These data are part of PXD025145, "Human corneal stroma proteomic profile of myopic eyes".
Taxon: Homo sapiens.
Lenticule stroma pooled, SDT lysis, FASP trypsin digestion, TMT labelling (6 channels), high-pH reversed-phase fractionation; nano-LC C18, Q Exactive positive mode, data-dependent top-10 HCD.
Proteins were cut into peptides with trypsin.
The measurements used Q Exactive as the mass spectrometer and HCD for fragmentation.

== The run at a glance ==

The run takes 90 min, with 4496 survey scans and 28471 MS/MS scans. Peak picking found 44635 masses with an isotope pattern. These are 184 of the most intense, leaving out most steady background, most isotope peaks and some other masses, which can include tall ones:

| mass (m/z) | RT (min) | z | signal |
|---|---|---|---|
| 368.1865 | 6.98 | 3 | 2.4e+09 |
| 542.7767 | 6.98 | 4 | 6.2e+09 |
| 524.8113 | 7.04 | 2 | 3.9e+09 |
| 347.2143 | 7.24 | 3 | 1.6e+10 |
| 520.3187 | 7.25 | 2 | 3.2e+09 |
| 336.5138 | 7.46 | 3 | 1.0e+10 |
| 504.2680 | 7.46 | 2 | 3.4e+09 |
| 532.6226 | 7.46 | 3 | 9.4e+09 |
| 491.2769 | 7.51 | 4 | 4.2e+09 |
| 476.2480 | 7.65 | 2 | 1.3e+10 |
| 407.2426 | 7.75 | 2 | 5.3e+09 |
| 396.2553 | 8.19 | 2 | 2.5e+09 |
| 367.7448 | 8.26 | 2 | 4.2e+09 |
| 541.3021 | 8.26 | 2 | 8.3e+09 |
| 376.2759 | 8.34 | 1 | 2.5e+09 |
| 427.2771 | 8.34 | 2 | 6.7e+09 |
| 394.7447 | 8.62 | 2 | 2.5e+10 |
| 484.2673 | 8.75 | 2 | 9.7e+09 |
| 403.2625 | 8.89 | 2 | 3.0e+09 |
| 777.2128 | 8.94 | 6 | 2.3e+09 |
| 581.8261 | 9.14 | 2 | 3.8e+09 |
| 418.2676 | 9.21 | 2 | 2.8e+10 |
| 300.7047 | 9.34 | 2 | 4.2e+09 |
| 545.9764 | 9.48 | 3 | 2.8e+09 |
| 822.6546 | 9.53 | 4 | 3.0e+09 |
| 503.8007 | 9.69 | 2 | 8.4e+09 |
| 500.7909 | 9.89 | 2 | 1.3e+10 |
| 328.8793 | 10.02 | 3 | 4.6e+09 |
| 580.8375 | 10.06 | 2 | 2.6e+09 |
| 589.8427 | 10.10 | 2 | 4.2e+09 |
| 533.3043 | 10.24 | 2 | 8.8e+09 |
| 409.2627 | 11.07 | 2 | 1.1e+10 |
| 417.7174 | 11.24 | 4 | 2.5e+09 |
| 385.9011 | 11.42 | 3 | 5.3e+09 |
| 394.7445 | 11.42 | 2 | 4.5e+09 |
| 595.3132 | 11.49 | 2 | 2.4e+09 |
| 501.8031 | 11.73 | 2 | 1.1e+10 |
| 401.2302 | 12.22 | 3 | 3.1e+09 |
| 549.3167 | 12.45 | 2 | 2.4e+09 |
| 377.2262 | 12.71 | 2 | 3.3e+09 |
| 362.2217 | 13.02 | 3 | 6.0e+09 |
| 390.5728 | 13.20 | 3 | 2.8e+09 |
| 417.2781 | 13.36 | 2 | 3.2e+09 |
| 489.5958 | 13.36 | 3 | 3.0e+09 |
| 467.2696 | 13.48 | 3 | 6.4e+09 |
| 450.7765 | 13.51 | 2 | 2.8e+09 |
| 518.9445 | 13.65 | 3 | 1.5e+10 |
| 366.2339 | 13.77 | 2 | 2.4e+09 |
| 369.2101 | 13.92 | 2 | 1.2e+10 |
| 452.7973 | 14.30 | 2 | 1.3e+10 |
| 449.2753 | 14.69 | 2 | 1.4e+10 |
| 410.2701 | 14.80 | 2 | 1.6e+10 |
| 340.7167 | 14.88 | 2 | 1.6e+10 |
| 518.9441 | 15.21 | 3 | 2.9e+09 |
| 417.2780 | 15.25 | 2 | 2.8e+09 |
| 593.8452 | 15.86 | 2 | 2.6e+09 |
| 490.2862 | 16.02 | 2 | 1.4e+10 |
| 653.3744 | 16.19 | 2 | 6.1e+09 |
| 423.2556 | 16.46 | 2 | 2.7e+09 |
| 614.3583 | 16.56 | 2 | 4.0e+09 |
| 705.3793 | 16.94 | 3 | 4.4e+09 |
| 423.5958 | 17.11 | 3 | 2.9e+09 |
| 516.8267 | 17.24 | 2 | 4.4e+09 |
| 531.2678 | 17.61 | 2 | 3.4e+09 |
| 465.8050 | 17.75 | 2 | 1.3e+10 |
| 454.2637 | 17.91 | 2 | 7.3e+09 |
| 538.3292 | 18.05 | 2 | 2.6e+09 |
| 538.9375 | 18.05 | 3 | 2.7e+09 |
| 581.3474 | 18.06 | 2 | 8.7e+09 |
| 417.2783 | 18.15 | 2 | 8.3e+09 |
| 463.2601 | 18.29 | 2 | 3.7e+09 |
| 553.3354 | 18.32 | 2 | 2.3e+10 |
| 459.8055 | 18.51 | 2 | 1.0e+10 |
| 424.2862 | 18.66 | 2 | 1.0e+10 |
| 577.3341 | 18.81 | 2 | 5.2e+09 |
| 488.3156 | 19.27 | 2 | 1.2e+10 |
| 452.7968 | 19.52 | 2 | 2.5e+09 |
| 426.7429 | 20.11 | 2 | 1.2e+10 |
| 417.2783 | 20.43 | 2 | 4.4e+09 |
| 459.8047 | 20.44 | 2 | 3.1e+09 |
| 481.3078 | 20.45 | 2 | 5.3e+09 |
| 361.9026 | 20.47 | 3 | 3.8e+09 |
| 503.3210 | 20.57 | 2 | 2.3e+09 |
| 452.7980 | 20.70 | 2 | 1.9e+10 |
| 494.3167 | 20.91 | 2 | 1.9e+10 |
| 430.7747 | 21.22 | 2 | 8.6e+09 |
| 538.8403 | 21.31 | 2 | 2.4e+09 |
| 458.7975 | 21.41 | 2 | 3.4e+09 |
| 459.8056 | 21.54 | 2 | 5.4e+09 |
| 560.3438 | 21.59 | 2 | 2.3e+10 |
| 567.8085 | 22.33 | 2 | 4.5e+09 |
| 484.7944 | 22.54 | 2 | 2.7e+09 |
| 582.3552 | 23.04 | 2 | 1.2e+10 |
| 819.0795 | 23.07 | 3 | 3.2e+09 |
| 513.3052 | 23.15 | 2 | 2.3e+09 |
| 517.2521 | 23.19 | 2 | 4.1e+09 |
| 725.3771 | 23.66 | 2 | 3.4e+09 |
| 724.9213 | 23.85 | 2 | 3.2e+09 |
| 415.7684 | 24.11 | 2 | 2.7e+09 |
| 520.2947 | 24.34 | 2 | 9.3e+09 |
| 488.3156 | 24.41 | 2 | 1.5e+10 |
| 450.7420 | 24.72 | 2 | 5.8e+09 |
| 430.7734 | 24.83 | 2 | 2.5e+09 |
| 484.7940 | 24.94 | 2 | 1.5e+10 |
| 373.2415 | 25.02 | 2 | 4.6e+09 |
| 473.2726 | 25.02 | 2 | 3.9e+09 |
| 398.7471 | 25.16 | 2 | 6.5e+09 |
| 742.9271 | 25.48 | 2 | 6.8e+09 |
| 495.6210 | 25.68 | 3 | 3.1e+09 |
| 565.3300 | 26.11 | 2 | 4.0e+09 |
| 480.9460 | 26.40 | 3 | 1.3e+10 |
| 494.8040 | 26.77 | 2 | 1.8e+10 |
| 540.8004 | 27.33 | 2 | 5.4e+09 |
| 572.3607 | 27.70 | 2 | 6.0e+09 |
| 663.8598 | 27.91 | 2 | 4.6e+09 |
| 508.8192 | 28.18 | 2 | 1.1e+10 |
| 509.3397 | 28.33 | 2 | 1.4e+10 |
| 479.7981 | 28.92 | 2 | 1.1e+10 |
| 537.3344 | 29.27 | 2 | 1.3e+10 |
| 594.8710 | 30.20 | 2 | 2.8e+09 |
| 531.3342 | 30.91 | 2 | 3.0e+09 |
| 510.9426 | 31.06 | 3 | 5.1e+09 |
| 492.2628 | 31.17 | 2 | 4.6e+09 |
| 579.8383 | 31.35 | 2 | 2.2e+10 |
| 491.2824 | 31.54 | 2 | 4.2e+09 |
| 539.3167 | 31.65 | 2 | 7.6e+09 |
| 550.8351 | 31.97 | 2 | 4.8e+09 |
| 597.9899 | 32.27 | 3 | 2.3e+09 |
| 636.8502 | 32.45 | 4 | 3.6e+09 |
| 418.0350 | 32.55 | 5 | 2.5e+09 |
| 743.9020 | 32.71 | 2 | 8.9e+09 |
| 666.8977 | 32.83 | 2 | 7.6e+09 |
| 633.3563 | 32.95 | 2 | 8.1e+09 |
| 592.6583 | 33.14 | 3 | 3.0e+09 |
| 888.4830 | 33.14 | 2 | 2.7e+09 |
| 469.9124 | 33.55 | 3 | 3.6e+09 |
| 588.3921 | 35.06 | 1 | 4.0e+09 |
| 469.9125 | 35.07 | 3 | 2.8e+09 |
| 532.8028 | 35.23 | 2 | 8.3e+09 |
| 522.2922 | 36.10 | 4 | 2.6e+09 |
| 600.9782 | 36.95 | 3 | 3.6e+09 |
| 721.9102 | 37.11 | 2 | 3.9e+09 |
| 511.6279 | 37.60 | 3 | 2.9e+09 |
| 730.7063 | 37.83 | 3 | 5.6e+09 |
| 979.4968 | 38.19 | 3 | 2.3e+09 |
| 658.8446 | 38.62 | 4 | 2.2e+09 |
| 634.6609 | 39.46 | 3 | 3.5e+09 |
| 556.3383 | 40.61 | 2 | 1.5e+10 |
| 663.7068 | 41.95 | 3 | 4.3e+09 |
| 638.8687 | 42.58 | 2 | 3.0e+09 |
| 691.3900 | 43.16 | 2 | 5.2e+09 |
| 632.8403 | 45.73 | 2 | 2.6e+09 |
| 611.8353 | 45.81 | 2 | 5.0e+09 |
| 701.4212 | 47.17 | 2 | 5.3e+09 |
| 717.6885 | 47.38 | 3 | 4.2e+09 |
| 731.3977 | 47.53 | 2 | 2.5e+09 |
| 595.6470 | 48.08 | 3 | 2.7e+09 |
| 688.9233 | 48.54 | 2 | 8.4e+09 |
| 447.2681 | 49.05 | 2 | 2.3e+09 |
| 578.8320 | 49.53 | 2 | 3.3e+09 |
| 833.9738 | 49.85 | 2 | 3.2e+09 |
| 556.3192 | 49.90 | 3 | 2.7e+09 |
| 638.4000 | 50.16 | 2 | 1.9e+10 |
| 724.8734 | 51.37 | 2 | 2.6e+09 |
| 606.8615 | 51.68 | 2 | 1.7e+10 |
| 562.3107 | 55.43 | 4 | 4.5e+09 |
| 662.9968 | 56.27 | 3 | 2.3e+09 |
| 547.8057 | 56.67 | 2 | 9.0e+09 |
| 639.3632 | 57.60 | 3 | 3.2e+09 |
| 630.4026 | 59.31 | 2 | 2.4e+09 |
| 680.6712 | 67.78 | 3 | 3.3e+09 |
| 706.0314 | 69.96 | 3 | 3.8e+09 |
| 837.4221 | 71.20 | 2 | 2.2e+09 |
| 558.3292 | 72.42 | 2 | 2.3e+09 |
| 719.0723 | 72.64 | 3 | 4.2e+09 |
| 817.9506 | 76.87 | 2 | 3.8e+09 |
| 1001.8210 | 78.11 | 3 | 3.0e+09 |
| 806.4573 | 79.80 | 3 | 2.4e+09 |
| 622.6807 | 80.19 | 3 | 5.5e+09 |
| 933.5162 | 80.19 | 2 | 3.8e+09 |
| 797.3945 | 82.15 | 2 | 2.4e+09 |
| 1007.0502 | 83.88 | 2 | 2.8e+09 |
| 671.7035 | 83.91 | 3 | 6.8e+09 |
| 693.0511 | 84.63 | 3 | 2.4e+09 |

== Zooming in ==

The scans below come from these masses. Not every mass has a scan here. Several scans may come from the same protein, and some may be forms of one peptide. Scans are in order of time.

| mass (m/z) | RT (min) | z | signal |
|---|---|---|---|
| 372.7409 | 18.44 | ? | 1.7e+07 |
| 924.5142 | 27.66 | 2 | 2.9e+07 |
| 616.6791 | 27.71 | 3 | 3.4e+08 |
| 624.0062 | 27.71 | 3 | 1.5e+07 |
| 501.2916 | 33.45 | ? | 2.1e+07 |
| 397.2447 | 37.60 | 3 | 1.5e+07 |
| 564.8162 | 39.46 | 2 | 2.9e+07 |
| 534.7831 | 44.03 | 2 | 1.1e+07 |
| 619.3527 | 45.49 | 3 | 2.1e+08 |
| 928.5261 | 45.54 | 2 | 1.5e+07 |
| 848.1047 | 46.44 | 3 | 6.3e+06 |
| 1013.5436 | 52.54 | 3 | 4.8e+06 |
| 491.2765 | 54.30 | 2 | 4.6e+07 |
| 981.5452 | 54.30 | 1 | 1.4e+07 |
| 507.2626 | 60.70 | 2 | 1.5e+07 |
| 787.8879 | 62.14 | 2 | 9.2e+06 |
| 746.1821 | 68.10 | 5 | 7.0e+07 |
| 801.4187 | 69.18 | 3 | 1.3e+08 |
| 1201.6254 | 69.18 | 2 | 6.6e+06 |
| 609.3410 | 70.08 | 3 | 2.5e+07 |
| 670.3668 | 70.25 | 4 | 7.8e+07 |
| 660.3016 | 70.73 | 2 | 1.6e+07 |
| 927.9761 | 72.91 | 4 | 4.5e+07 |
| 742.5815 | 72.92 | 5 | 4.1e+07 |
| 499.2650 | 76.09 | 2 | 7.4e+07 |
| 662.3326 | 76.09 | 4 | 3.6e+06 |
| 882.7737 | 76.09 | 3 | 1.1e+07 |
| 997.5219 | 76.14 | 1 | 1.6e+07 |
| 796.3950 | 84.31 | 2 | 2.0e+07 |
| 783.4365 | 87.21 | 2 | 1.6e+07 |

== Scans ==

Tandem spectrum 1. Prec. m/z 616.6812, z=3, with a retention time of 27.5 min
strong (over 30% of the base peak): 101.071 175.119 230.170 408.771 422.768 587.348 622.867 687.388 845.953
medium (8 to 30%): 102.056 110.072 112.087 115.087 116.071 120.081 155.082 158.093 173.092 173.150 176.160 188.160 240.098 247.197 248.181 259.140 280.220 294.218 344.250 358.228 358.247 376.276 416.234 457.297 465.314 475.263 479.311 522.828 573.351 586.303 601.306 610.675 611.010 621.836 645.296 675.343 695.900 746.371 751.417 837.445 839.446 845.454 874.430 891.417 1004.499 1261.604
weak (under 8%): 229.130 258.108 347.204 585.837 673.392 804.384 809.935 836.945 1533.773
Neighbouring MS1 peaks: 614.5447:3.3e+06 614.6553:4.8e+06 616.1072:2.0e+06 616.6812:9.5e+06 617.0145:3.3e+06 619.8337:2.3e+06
Annotation:
175.12,y1+ +R
347.20,y3+ +AT
475.26,y4+ +Q
675.34,y6+ +AE
804.38,y7+ +E
891.42,y8+ +S
1004.50,y9+ +L
1261.60,y11+ +QE
294.22,b1++ +[TMT6plex]-K[TMT6plex]
358.25,b2++ +Q
422.77,b3++ +E
479.31,b4++ +L
522.83,b5++ +S
587.35,b6++ +E
622.87,b7++ +A
687.39,b8++ +E
751.42,b9++ +Q
158.09,y1-NH3+
259.14,y2-NH3+
229.13,y4-H2O++
610.68,precursor-H2O+++
611.01,precursor-NH3+++
155.08,internal AT-H2O
173.09,internal AT
240.10,internal QE-H2O
258.11,internal QE
101.07,immonium Q
102.06,immonium E
112.09,immonium R-NH3
230.17,tag ion
Interpretation: [TMT6plex]-K[TMT6plex]QELSEAEQATR
Certainty: very strong
Protein: Complement C3 (C3, P01024)

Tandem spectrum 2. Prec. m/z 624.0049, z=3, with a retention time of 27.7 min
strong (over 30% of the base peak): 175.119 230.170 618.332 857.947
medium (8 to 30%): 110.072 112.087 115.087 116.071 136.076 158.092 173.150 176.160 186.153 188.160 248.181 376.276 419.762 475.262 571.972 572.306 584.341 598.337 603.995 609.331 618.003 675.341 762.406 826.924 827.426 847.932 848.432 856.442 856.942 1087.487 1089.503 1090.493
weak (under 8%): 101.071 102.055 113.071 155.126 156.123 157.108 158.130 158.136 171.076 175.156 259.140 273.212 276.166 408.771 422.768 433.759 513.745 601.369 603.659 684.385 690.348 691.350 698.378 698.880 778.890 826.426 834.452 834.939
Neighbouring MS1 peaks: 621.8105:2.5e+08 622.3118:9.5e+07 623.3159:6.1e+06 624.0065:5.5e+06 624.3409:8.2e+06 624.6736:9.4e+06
Against scan 1, the neutral mass is about 21.97 Da heavier. Recurring here: scan 1's b3++, y1+, y4+ and y6+. Shifted by that mass, divided by the ion's charge: scan 1's b6++ to 598.34, b8++ to 698.38, b9++ to 762.41.
Annotation:
175.12,y1+ +R
276.17,y2+ +T
475.26,y4+ +QA
675.34,y6+ +AE
513.75,y9++ +LSE[Cation:Na]
422.77,b3++ +[TMT6plex]-K[TMT6plex]QE
598.34,b6++ +LSE[Cation:Na]
698.38,b8++ +AE
762.41,b9++ +Q
157.11,y1-H2O+
158.09,y1-NH3+
259.14,y2-NH3+
618.00,precursor-H2O+++
618.33,precursor-NH3+++
101.07,immonium Q
102.06,immonium E
112.09,immonium R-NH3
230.17,tag ion
698.88,b8++ isotope
Interpretation: [TMT6plex]-K[TMT6plex]QELSEAEQATR + a sodium ion in place of a proton (+21.982 Da) (site open)
Certainty: strong
Protein: Complement C3 (C3, P01024)

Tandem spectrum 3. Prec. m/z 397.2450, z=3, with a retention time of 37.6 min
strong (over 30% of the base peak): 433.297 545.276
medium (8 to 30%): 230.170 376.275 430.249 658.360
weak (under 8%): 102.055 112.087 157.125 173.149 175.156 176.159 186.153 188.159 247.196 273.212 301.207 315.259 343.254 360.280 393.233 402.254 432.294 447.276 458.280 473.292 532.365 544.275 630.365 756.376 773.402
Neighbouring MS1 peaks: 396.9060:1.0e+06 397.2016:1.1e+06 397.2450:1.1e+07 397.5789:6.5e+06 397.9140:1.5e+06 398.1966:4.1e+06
Annotation:
376.28,y1+ +K[TMT6plex]
433.30,y2+ +G
532.37,y3+ +V
301.21,b1+ +[TMT6plex]-A
430.25,b2+ +E
545.28,b3+ +D
658.36,b4+ +L
273.21,a1+
402.25,a2+
630.37,a4+
102.06,immonium E
230.17,tag ion
Interpretation: [TMT6plex]-AEDLVGK[TMT6plex]
Certainty: very strong
Protein: Complement C3 (C3, P01024) (or a close relative)

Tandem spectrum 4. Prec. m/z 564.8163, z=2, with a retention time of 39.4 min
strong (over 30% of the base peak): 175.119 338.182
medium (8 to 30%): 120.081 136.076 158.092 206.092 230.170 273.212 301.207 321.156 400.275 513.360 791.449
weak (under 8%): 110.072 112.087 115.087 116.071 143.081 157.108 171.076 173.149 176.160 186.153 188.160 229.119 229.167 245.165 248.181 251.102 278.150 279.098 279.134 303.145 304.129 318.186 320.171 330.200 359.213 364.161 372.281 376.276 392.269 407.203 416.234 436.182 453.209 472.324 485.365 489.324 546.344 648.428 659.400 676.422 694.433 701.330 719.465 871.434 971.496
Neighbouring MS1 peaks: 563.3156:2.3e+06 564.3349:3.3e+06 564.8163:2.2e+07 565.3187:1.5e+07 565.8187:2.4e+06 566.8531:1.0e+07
Annotation:
175.12,y1+ +R
338.18,y2+ +Y
453.21,y3+ +N[Deamidated]
301.21,b1+ +[TMT6plex]-A
400.28,b2+ +V
513.36,b3+ +L
676.42,b4+ +Y
791.45,b5+ +N[Deamidated]
157.11,y1-H2O+
158.09,y1-NH3+
320.17,y2-H2O+
321.16,y2-NH3+
436.18,y3-NH3+
273.21,a1+
372.28,a2+
485.37,a3+
648.43,a4+
251.10,internal YN[Deamidated]-CO
279.10,internal YN[Deamidated]
112.09,immonium R-NH3
136.08,immonium Y
230.17,tag ion
Interpretation: [TMT6plex]-AVLYN[Deamidated]YR
Certainty: very strong
Protein: Complement C3 (C3, P01024)

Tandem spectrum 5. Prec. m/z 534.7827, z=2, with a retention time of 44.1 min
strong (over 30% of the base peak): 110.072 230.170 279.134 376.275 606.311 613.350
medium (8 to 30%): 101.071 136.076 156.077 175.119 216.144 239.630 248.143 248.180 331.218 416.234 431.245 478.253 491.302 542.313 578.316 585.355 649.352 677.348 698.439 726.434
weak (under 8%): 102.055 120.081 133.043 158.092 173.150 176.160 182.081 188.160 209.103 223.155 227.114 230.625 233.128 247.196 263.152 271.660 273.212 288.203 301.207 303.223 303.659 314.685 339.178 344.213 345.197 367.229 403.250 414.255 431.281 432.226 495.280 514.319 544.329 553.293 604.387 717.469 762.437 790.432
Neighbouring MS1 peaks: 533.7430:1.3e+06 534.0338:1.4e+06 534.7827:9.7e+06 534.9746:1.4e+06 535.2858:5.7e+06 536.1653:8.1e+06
Annotation:
182.08,y1+ +Y
279.13,y2+ +P
331.22,b1+ +[TMT6plex]-T
478.25,b2+ +M[Oxidation]
606.31,b3+ +Q
677.35,b4+ +A
790.43,b5+ +L
414.26,b2-CH4SO+
542.31,b3-CH4SO+
613.35,b4-CH4SO+
726.43,b5-CH4SO+
303.22,a1+
578.32,a3+
649.35,a4+
762.44,a5+
101.07,immonium Q
136.08,immonium Y
230.17,tag ion
Interpretation: [TMT6plex]-TM[Oxidation]QALPY
Certainty: very strong
Protein: Complement C3 (C3, P01024)

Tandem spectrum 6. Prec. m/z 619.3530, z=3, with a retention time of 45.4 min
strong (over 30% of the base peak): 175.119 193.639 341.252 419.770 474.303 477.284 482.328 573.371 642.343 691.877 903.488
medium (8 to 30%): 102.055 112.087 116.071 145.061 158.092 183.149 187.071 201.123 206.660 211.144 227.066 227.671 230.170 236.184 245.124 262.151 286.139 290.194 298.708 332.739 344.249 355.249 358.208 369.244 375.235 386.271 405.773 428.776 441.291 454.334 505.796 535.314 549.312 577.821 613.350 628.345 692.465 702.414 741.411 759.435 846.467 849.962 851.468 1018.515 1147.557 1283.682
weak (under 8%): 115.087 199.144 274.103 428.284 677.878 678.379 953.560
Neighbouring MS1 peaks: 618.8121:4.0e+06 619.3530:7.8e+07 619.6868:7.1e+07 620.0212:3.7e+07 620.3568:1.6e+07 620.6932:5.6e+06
Annotation:
175.12,y1+ +R
262.15,y2+ +S
375.24,y3+ +L
474.30,y4+ +V
573.37,y5+ +V
702.41,y6+ +E
759.44,y7+ +G
846.47,y8+ +S
903.49,y9+ +G
1018.52,y10+ +D
1147.56,y11+ +E
386.27,b1+ +[TMT6plex]-R
193.64,b1++
298.71,b3++ +IP
355.25,b4++ +I
419.77,b5++ +E
953.56,b6+ +D
477.28,b6++
505.80,b7++ +G
549.31,b8++ +S
577.82,b9++ +G
1283.68,b10+ +E
642.34,b10++
691.88,b11++ +V
741.41,b12++ +V
158.09,y1-NH3+
245.12,y2-NH3+
358.21,y3-NH3+
482.33,b2-NH3+
290.19,b3-NH3++
692.47,b4-NH3+
613.35,precursor-H2O+++
145.06,internal GS
183.15,internal IP-CO
187.07,internal GE
199.14,internal VV
201.12,internal LS
211.14,internal IP
274.10,internal SGE
286.14,internal GEV
102.06,immonium E
112.09,immonium R-NH3
230.17,tag ion
Interpretation: [TMT6plex]-RIPIEDGSGEVVLSR
Certainty: very strong
Protein: Complement C3 (C3, P01024)

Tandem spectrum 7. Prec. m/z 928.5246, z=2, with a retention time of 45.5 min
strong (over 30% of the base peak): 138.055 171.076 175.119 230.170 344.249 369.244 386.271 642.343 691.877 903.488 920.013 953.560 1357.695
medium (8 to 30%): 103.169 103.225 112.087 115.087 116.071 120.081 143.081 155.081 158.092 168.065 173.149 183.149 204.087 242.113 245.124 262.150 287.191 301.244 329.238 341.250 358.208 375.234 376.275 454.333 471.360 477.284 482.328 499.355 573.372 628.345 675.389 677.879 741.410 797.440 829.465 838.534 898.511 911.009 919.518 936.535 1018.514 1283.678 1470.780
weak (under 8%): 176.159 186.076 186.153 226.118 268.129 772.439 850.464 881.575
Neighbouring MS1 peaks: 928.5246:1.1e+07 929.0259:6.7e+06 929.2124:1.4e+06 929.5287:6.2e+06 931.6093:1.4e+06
Same neutral mass as scan 6, at another charge and at about the same time. Shared peaks include scan 6's b11++, b12++, y1+, y2+, y3+, y5+, y9+ and y10+.
Annotation:
175.12,y1+ +R
262.15,y2+ +S
375.23,y3+ +L
573.37,y5+ +VV
903.49,y9+
1018.51,y10+ +D
1357.70,y13+ +PIE
1470.78,y14+ +I
386.27,b1+ +[TMT6plex]-R
499.36,b2+ +I
838.53,b5+ +PIE
953.56,b6+ +D
1283.68,b10+
642.34,b10++
691.88,b11++ +V
741.41,b12++ +V
158.09,y1-NH3+
245.12,y2-NH3+
358.21,y3-NH3+
482.33,b2-NH3+
936.54,b6-NH3+
471.36,a2+
919.52,precursor-H2O++
920.01,precursor-NH3++
112.09,immonium R-NH3
230.17,tag ion
Interpretation: [TMT6plex]-RIPIEDGSGEVVLSR
Certainty: very strong
Protein: Complement C3 (C3, P01024)

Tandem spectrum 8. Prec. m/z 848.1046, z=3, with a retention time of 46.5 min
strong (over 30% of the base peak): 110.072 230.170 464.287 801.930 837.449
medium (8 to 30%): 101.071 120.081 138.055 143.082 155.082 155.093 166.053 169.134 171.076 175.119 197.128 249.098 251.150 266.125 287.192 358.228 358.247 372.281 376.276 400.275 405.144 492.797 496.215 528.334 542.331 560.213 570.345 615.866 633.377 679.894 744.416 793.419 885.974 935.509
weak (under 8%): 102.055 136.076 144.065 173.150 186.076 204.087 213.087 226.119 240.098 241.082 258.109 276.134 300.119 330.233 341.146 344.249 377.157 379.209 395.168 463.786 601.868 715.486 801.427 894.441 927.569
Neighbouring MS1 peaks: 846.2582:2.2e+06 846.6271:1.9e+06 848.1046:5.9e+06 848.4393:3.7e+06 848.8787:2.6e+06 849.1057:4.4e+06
Annotation:
166.05,y1+ +M[Oxidation]
560.21,y4+ +HQE
358.23,b1+ +[TMT6plex]-Q
715.49,b2+ +K[TMT6plex]
358.25,b2++
927.57,b4+ +PD
464.29,b4++
492.80,b5++ +G
542.33,b6++ +V
615.87,b7++ +F
679.89,b8++ +Q
744.42,b9++ +E
801.93,b10++ +D
837.45,b11++ +A
885.97,b12++ +P
935.51,b13++ +V
405.14,y3-H2O+
496.22,y4-CH4SO+
793.42,b10-NH3++
330.23,a1+
169.13,internal PV-CO
197.13,internal PV
213.09,internal PD
240.10,internal QE-H2O
251.15,internal IH
258.11,internal QE
266.13,internal HQ
276.13,internal FQ
377.16,internal HQE-H2O
379.21,internal IHQ
395.17,internal HQE
570.35,internal K[TMT6plex]PD
101.07,immonium Q
102.06,immonium E
110.07,immonium H
120.08,immonium F
230.17,tag ion
Interpretation: [TMT6plex]-QK[TMT6plex]PDGVFQEDAPVIHQEM[Oxidation]
Certainty: very strong
Protein: Complement C3 (C3, P01024)

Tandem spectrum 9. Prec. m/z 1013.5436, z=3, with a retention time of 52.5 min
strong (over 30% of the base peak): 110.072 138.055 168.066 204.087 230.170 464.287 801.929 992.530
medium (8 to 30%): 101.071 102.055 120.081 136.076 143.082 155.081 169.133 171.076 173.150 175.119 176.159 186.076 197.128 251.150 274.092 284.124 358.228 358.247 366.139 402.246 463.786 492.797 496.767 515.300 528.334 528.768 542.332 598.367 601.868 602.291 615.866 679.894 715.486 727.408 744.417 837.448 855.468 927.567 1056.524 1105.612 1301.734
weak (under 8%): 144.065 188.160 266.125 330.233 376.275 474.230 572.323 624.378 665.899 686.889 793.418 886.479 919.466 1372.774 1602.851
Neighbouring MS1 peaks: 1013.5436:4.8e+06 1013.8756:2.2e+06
Compared with scan 8, this peptide measures about 496.32 Da heavier. The peaks in common include scan 8's b4++, b5++, b6++, b7++, b8++, b9++, b10++ and b11++. Moved by the same mass: scan 8's y4+ to 1056.52 (y9+ here).
Annotation:
175.12,y1+ +R
402.25,y4+ +GGL
919.47,y8+
1056.52,y9+ +H
528.77,y9++
358.23,b1+ +[TMT6plex]-Q
715.49,b2+ +K[TMT6plex]
358.25,b2++
927.57,b4+ +PD
464.29,b4++
492.80,b5++ +G
542.33,b6++ +V
615.87,b7++ +F
679.89,b8++ +Q
744.42,b9++ +E
1602.85,b10+ +D
801.93,b10++
837.45,b11++ +A
598.37,y6-CH4SO+
727.41,y7-CH4SO+
855.47,y8-CH4SO+
992.53,y9-CH4SO+
496.77,y9-CH4SO++
1105.61,y10-CH4SO+
1301.73,y12-CH4SO+
1372.77,y13-CH4SO+
793.42,b10-NH3++
330.23,a1+
169.13,internal PV-CO
197.13,internal PV
251.15,internal IH
266.13,internal HQ
284.12,internal DAP
101.07,immonium Q
102.06,immonium E
110.07,immonium H
120.08,immonium F
230.17,tag ion
Interpretation: [TMT6plex]-QK[TMT6plex]PDGVFQEDAPVIHQEM[Oxidation]IGGLR
Certainty: very strong
Protein: Complement C3 (C3, P01024)

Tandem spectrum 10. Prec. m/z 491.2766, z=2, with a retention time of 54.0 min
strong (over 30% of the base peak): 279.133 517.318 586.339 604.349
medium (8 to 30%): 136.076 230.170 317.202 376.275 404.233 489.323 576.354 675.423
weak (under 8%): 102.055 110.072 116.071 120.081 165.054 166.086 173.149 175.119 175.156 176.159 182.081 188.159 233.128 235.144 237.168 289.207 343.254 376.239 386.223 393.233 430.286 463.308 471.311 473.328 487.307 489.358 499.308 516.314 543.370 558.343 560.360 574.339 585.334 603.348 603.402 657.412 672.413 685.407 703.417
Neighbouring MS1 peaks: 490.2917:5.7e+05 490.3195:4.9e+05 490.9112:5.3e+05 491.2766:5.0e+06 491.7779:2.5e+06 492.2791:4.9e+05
Annotation:
182.08,y1+ +Y
279.13,y2+ +P
317.20,b1+ +[TMT6plex]-S
404.23,b2+ +S
517.32,b3+ +L
604.35,b4+ +S
703.42,b5+ +V
386.22,b2-H2O+
499.31,b3-H2O+
586.34,b4-H2O+
685.41,b5-H2O+
289.21,a1+
376.24,a2+
489.32,a3+
576.35,a4+
675.42,a5+
136.08,immonium Y
230.17,tag ion
Interpretation: [TMT6plex]-SSLSVPY
Certainty: very strong
Protein: Complement C3 (C3, P01024)

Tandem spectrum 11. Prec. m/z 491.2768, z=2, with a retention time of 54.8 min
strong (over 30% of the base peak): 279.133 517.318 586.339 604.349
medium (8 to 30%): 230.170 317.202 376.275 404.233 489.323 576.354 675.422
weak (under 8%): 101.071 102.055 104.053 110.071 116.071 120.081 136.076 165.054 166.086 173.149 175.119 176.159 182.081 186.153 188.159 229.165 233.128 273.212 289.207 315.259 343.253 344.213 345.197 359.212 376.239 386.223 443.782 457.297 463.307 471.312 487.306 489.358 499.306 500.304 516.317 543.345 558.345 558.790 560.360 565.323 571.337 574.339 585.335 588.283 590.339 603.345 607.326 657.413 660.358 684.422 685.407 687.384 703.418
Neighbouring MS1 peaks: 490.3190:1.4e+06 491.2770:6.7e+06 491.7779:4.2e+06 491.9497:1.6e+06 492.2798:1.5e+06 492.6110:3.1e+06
The same precursor as scan 10. Recurring here: that scan's b1+, b2+, b3+, b4+, b5+, y1+ and y2+.
Annotation:
182.08,y1+ +Y
279.13,y2+ +P
317.20,b1+ +[TMT6plex]-S
404.23,b2+ +S
517.32,b3+ +L
604.35,b4+ +S
703.42,b5+ +V
386.22,b2-H2O+
499.31,b3-H2O+
586.34,b4-H2O+
685.41,b5-H2O+
289.21,a1+
376.24,a2+
489.32,a3+
576.35,a4+
675.42,a5+
136.08,immonium Y
230.17,tag ion
Interpretation: [TMT6plex]-SSLSVPY
Certainty: very strong
Protein: Complement C3 (C3, P01024)

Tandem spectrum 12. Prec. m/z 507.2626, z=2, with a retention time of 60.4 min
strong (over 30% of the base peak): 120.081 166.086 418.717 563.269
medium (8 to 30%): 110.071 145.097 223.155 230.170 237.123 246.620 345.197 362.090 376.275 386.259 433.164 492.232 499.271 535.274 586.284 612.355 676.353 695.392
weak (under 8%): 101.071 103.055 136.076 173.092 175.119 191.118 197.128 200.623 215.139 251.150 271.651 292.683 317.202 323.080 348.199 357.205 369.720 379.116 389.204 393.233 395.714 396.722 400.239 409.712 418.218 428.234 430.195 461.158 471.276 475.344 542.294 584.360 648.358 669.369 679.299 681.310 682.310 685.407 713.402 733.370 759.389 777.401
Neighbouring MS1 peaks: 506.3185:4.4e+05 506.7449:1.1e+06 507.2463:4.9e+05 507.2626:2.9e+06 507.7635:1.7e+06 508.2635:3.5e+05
Annotation:
166.09,y1+ +F
237.12,y2+ +A
345.20,b1+ +[TMT6plex]-D
492.23,b2+ +M[Oxidation]
563.27,b3+ +A
676.35,b4+ +L
777.40,b5+ +T
428.23,b2-CH4SO+
499.27,b3-CH4SO+
612.36,b4-CH4SO+
713.40,b5-CH4SO+
759.39,b5-H2O+
317.20,a1+
535.27,a3+
648.36,a4+
120.08,immonium F
230.17,tag ion
Interpretation: [TMT6plex]-DM[Oxidation]ALTAF
Certainty: very strong
Protein: Complement C3 (C3, P01024)

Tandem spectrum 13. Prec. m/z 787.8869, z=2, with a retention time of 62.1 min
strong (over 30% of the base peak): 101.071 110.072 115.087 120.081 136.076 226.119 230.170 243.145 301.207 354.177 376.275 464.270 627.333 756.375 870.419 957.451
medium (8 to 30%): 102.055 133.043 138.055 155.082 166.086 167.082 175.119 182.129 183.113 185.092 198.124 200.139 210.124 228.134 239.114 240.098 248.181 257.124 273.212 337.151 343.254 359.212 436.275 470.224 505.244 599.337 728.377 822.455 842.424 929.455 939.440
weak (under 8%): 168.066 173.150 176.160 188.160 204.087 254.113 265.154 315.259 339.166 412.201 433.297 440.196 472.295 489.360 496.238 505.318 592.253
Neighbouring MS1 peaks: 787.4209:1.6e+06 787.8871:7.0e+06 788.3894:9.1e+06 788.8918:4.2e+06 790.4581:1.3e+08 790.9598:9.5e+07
Annotation:
166.09,y1+ +F
265.15,y2+ +V
301.21,b1+ +[TMT6plex]-A
464.27,b2+ +Y
627.33,b3+ +Y
756.38,b4+ +E
870.42,b5+ +N
957.45,b6+ +S
939.44,b6-H2O+
273.21,a1+
436.28,a2+
599.34,a3+
728.38,a4+
842.42,a5+
929.46,a6+
354.18,internal PQQ
101.07,immonium Q
102.06,immonium E
120.08,immonium F
136.08,immonium Y
230.17,tag ion
Interpretation: [TMT6plex]-AYYENSPQQVF
Certainty: very strong
Protein: Complement C3 (C3, P01024)

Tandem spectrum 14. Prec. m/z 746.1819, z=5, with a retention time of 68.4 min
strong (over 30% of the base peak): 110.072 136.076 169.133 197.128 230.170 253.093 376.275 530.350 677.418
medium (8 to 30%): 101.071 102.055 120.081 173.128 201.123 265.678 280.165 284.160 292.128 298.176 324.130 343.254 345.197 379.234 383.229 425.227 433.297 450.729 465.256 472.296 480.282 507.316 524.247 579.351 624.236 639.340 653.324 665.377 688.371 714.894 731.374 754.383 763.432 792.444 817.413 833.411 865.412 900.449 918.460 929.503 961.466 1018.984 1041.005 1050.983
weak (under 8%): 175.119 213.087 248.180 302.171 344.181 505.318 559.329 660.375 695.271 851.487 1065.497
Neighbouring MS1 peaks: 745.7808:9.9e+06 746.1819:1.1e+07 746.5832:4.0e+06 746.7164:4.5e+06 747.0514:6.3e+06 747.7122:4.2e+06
Annotation:
376.28,y1+ +K[TMT6plex]
433.30,y2+ +G
530.35,y3+ +P
265.68,y3++
677.42,y4+ +F
792.44,y5+ +D
929.50,y6+ +H
465.26,y6++
665.38,y10++
763.43,y12++ +PV
343.25,b1+ +[TMT6plex]-L
472.30,b2+ +E
559.33,b3+ +S
688.37,b4+ +E
817.41,b5+ +E
918.46,b6+ +T
1065.50,b7+ +M[Oxidation]
865.41,b13++
1050.98,b17++
900.45,b6-H2O+
660.38,a4+
169.13,internal VP-CO
173.13,internal VT-CO
197.13,internal VP
201.12,internal VT
253.09,internal HD
280.17,internal PVT-H2O
284.16,internal TVT-H2O
298.18,internal PVT
302.17,internal TVT
324.13,internal AHD
101.07,immonium Q
102.06,immonium E
110.07,immonium H
120.08,immonium F
230.17,tag ion
Interpretation: [TMT6plex]-LESEETM[Oxidation]VLEAHDAQGDVPVTVTVHDFPGK[TMT6plex] as its M+2 isotope
Certainty: very strong
Protein: Complement C3 (C3, P01024)

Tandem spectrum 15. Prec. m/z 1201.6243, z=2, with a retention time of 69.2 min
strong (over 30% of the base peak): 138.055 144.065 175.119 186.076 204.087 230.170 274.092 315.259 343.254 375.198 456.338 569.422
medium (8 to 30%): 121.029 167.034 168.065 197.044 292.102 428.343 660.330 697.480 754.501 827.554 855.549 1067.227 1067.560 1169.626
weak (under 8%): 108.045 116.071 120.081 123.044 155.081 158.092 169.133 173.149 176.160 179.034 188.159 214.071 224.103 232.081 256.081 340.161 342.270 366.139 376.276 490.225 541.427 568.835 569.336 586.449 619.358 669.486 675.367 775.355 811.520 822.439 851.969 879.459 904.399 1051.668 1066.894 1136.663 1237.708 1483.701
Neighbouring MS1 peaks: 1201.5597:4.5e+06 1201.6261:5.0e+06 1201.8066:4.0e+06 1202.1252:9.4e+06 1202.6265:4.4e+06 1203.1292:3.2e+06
Annotation:
175.12,y1+ +R
375.20,y3+ +AE
490.23,y4+ +D
660.33,y6+ +AV
775.36,y7+ +D
904.40,y8+ +E
343.25,b1+ +[TMT6plex]-I
456.34,b2+ +L
569.42,b3+ +L
697.48,b4+ +Q
754.50,b5+ +G
855.55,b6+ +T
1051.67,b8+ +PV
158.09,y1-NH3+
1483.70,y14-CH4SO+
315.26,a1+
428.34,a2+
541.43,a3+
669.49,a4+
827.55,a6+
1169.63,precursor-CH4SO++
230.17,tag ion
Interpretation: [TMT6plex]-ILLQGTPVAQM[Oxidation]TEDAVDAER
Certainty: very strong
Protein: Complement C3 (C3, P01024)

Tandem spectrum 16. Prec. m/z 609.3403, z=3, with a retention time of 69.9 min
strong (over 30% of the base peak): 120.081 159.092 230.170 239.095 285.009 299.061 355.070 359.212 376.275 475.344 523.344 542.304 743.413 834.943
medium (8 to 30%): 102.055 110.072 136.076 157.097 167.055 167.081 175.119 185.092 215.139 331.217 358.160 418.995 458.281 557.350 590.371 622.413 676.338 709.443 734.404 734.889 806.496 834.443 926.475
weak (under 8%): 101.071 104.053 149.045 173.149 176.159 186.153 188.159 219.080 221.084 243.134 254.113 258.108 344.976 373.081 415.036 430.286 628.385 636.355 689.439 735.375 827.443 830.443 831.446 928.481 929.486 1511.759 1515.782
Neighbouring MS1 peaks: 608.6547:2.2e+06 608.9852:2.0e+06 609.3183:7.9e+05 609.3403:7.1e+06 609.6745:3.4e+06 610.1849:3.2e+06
Annotation: nothing assigned
Interpretation: unknown

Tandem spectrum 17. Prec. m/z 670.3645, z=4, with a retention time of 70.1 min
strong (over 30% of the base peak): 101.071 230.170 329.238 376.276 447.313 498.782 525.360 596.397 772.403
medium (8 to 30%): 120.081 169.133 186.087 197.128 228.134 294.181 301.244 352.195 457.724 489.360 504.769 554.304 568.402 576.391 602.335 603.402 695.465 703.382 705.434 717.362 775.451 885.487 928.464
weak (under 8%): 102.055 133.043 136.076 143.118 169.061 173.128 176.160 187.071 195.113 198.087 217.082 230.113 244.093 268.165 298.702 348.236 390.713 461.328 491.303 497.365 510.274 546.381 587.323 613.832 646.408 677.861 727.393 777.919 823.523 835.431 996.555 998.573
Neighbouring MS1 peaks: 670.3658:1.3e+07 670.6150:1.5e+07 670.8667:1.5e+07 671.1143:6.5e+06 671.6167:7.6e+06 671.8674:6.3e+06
Annotation: nothing assigned
Interpretation: none found

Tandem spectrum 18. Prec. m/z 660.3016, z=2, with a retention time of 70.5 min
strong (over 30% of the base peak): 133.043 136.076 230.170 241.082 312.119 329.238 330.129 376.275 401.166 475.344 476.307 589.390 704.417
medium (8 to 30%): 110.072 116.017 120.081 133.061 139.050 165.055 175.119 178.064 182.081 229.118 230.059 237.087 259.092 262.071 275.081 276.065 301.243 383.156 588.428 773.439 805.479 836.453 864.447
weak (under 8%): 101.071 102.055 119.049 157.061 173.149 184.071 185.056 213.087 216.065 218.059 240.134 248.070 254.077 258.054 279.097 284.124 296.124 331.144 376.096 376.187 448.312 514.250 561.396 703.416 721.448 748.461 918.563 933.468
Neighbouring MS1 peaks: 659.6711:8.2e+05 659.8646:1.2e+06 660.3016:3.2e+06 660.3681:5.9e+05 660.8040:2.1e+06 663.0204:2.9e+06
Annotation:
182.08,y1+ +Y
296.12,y2+ +N
329.24,b1+ +[TMT6plex]-V
476.31,b2+ +F
589.39,b3+ +L
704.42,b4+ +D
864.45,b5+ +C[Carbamidomethyl]
279.10,y2-NH3+
301.24,a1+
448.31,a2+
561.40,a3+
836.45,a5+
376.19,internal FLD
120.08,immonium F
133.04,immonium C(cam)
136.08,immonium Y
230.17,tag ion
Interpretation: [TMT6plex]-VFLDC[Carbamidomethyl]C[Carbamidomethyl]NY
Certainty: very strong
Protein: Complement C3 (C3, P01024)

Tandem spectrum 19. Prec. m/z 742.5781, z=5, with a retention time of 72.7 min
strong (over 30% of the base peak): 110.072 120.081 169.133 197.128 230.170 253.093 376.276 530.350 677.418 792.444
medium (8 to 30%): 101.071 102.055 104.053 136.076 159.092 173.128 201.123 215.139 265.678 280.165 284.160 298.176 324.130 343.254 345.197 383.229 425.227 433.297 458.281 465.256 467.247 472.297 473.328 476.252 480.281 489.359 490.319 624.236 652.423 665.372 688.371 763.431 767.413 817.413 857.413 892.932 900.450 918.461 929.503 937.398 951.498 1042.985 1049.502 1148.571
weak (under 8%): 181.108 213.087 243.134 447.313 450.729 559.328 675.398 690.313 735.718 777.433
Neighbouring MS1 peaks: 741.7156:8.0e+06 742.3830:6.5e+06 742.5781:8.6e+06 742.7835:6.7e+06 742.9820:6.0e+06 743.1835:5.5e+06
Annotation:
376.28,y1+ +K[TMT6plex]
433.30,y2+ +G
530.35,y3+ +P
265.68,y3++
677.42,y4+ +F
792.44,y5+ +D
929.50,y6+ +H
465.26,y6++
665.37,y10++
763.43,y12++ +PV
343.25,b1+ +[TMT6plex]-L
472.30,b2+ +E
559.33,b3+ +S
688.37,b4+ +E
817.41,b5+ +E
918.46,b6+ +T
1049.50,b7+ +M
1148.57,b8+ +V
857.41,b13++
892.93,b14++ +A
1042.99,b17++ +QGD
900.45,b6-H2O+
169.13,internal VP-CO
173.13,internal VT-CO
197.13,internal VP
201.12,internal VT
215.14,internal LE-CO
243.13,internal LE
253.09,internal HD
280.17,internal PVT-H2O
298.18,internal PVT
324.13,internal AHD
101.07,immonium Q
102.06,immonium E
104.05,immonium M
110.07,immonium H
120.08,immonium F
230.17,tag ion
Interpretation: [TMT6plex]-LESEETMVLEAHDAQGDVPVTVTVHDFPGK[TMT6plex]
Certainty: strong
Protein: Complement C3 (C3, P01024)

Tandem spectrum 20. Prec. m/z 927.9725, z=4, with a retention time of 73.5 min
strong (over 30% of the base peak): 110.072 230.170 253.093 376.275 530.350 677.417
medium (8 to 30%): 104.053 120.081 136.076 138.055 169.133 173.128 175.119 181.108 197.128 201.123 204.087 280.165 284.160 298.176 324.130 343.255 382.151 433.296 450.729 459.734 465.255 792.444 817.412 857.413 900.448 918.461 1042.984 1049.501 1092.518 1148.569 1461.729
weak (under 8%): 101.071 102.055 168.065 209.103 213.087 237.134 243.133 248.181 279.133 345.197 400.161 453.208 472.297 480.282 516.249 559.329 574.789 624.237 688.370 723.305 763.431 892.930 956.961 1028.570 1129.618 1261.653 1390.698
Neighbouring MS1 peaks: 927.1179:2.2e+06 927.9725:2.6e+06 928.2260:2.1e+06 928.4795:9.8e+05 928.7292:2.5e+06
Same neutral mass as scan 19, in a different charge state. The peaks in common include scan 19's b17++, y1+, y2+, y3+, y4+, y5+, y6++ and y12++.
Annotation:
376.28,y1+ +K[TMT6plex]
433.30,y2+ +G
530.35,y3+ +P
677.42,y4+ +F
792.44,y5+ +D
465.26,y6++ +H
1028.57,y7+ +V
1129.62,y8+ +T
763.43,y12++
343.26,b1+ +[TMT6plex]-L
472.30,b2+ +E
559.33,b3+ +S
688.37,b4+ +E
817.41,b5+ +E
918.46,b6+ +T
1049.50,b7+ +M
1148.57,b8+ +V
1261.65,b9+ +L
1390.70,b10+ +E
1461.73,b11+ +A
857.41,b13++ +HD
892.93,b14++ +A
956.96,b15++ +Q
1042.98,b17++ +GD
1092.52,b18++ +V
900.45,b6-H2O+
169.13,internal VP-CO
173.13,internal VT-CO
181.11,internal AH-CO
197.13,internal VP
201.12,internal VT
209.10,internal AH
237.13,internal VH
243.13,internal LE
253.09,internal HD
280.17,internal PVT-H2O
298.18,internal PVT
324.13,internal AHD
400.16,internal HDF
453.21,internal TVHD
101.07,immonium Q
102.06,immonium E
104.05,immonium M
110.07,immonium H
120.08,immonium F
230.17,tag ion
Interpretation: [TMT6plex]-LESEETMVLEAHDAQGDVPVTVTVHDFPGK[TMT6plex]
Certainty: very strong
Protein: Complement C3 (C3, P01024)

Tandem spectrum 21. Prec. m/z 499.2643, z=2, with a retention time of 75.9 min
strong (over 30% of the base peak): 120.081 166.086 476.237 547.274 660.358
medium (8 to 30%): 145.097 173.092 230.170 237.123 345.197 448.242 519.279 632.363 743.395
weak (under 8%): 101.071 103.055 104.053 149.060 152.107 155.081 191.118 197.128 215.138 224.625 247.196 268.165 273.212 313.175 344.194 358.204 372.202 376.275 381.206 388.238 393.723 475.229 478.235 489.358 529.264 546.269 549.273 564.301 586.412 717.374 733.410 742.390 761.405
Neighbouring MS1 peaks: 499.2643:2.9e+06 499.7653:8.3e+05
Against scan 12, the neutral mass is about 16.00 Da lighter. Shared peaks include that scan's b1+, y1+ and y2+. Shifted by that mass: that scan's b2+ to 476.24, b3+ to 547.27, b4+ to 660.36, b5+ to 761.41.
Annotation:
166.09,y1+ +F
237.12,y2+ +A
345.20,b1+ +[TMT6plex]-D
476.24,b2+ +M
547.27,b3+ +A
660.36,b4+ +L
761.41,b5+ +T
529.26,b3-H2O+
743.40,b5-H2O+
448.24,a2+
519.28,a3+
632.36,a4+
733.41,a5+
145.10,internal TA-CO
155.08,internal TA-H2O
173.09,internal TA
197.13,internal LT-H2O
215.14,internal LT
104.05,immonium M
120.08,immonium F
230.17,tag ion
Interpretation: [TMT6plex]-DMALTAF
Certainty: very strong
Protein: Complement C3 (C3, P01024)

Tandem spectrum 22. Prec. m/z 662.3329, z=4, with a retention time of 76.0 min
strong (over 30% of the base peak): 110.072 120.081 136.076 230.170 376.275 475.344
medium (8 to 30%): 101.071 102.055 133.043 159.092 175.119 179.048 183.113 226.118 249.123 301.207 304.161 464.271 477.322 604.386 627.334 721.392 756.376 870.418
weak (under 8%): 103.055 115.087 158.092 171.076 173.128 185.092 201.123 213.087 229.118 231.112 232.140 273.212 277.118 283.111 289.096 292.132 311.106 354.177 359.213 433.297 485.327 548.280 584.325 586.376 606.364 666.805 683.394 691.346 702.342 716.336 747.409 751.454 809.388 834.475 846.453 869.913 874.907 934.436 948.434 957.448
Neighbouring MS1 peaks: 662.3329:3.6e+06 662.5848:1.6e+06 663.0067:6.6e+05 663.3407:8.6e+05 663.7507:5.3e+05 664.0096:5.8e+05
Relative to scan 13, this peptide measures about 1071.54 Da heavier. The peaks in common include scan 13's b1+, b2+, b3+, b4+, b5+ and b6+.
Annotation:
376.28,y1+ +K[TMT6plex]
475.34,y2+ +V
604.39,y3+ +E
751.45,y4+ +F
301.21,b1+ +[TMT6plex]-A
464.27,b2+ +Y
627.33,b3+ +Y
756.38,b4+ +E
870.42,b5+ +N
957.45,b6+ +S
586.38,y3-H2O+
273.21,a1+
185.09,internal SP
201.12,internal EV-CO
226.12,internal PQ
229.12,internal EV
249.12,internal FE-CO
277.12,internal FE
354.18,internal PQQ
101.07,immonium Q
102.06,immonium E
120.08,immonium F
136.08,immonium Y
230.17,tag ion
Interpretation: [TMT6plex]-AYYENSPQQVFSTEFEVK[TMT6plex] and a sodium ion in place of a proton (+21.982 Da), position not fixed by the fragments
Certainty: strong
Protein: Complement C3 (C3, P01024)

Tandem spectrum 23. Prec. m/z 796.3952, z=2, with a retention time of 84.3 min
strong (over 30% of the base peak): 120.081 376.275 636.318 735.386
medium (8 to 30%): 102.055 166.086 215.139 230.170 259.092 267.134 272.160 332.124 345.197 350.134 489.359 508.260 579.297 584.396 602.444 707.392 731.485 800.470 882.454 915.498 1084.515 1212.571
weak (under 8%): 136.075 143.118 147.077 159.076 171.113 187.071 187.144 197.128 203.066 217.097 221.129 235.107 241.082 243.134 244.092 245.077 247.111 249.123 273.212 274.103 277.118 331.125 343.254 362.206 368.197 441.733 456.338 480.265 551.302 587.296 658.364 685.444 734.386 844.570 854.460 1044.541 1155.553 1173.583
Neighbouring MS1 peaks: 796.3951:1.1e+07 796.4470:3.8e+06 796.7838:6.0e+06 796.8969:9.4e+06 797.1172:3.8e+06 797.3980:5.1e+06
Annotation:
166.09,y1+ +F
267.13,y2+ +T
345.20,b1+ +[TMT6plex]-D
508.26,b2+ +Y
579.30,b3+ +A
636.32,b4+ +G
735.39,b5+ +V
882.45,b6+ +F
1084.52,b8+ +SD
1155.55,b9+ +A
1212.57,b10+ +G
249.12,y2-H2O+
362.21,y3-H2O+
480.27,a2+
551.30,a3+
707.39,a5+
854.46,a6+
143.12,internal GL-CO
159.08,internal DA-CO
171.11,internal GL
187.07,internal DA
187.14,internal LT-CO
197.13,internal LT-H2O
203.07,internal SD
215.14,internal LT
235.11,internal YA
244.09,internal DAG
272.16,internal GLT
274.10,internal SDA
331.13,internal SDAG
332.12,internal FSD-H2O
350.13,internal FSD
120.08,immonium F
136.08,immonium Y
230.17,tag ion
Interpretation: [TMT6plex]-DYAGVFSDAGLTF
Certainty: very strong
Protein: Complement C3 (C3, P01024)

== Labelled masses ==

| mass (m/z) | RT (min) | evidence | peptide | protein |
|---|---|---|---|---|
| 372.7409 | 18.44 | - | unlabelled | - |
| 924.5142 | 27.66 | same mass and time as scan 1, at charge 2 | [TMT6plex]-K[TMT6plex]QELSEAEQATR | C3 |
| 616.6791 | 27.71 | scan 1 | [TMT6plex]-K[TMT6plex]QELSEAEQATR | C3 |
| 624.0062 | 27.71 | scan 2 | [TMT6plex]-K[TMT6plex]QELSEAEQATR with a sodium ion in place of a proton (+21.982 Da) (unlocalised) | C3 |
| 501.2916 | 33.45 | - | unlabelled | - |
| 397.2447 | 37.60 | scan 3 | [TMT6plex]-AEDLVGK[TMT6plex] | C3 (or a close relative) |
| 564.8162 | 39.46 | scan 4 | [TMT6plex]-AVLYN[Deamidated]YR | C3 |
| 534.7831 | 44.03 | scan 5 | [TMT6plex]-TM[Oxidation]QALPY | C3 |
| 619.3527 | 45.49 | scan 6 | [TMT6plex]-RIPIEDGSGEVVLSR | C3 |
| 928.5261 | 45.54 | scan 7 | [TMT6plex]-RIPIEDGSGEVVLSR | C3 |
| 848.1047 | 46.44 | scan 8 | [TMT6plex]-QK[TMT6plex]PDGVFQEDAPVIHQEM[Oxidation] | C3 |
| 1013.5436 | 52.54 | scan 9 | [TMT6plex]-QK[TMT6plex]PDGVFQEDAPVIHQEM[Oxidation]IGGLR | C3 |
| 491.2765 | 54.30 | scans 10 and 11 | [TMT6plex]-SSLSVPY | C3 |
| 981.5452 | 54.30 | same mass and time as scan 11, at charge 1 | [TMT6plex]-SSLSVPY | C3 |
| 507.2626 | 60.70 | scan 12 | [TMT6plex]-DM[Oxidation]ALTAF | C3 |
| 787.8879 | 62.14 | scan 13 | [TMT6plex]-AYYENSPQQVF | C3 |
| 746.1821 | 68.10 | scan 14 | [TMT6plex]-LESEETM[Oxidation]VLEAHDAQGDVPVTVTVHDFPGK[TMT6plex] as its M+2 isotope | C3 |
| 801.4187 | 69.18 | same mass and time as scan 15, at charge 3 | [TMT6plex]-ILLQGTPVAQM[Oxidation]TEDAVDAER | C3 |
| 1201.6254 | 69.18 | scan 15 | [TMT6plex]-ILLQGTPVAQM[Oxidation]TEDAVDAER | C3 |
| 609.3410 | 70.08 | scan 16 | unlabelled | - |
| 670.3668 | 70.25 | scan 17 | unlabelled | - |
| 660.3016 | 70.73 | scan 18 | [TMT6plex]-VFLDC[Carbamidomethyl]C[Carbamidomethyl]NY | C3 |
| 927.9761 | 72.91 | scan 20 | [TMT6plex]-LESEETMVLEAHDAQGDVPVTVTVHDFPGK[TMT6plex] | C3 |
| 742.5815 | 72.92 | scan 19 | [TMT6plex]-LESEETMVLEAHDAQGDVPVTVTVHDFPGK[TMT6plex] | C3 |
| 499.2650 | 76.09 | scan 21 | [TMT6plex]-DMALTAF | C3 |
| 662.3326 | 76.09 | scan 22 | [TMT6plex]-AYYENSPQQVFSTEFEVK[TMT6plex] with a sodium ion in place of a proton (+21.982 Da); the site is not settled | C3 |
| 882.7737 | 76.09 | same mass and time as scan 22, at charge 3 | [TMT6plex]-AYYENSPQQVFSTEFEVK[TMT6plex] plus a sodium ion in place of a proton (+21.982 Da), site not determined | C3 |
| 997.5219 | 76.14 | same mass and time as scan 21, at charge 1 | [TMT6plex]-DMALTAF | C3 |
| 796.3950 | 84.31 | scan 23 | [TMT6plex]-DYAGVFSDAGLTF | C3 |
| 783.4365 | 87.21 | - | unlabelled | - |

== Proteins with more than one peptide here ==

- Scans 1, 2, 3, 4, 5, 6, 7, 8, 9, 10, 11, 12, 13, 14, 15, 18, 19, 20, 21, 22 and 23: 15 peptides of Complement C3 (C3, P01024). These scans cover residues 36-65, 208-225, 290-304, 316-322, 428-446, 634-646, 723-730, 849-855, 892-898, 980-999, 1112-1134 and 1140-1146 of its 1663 residues. 1 of the peptides could also come from a close relative.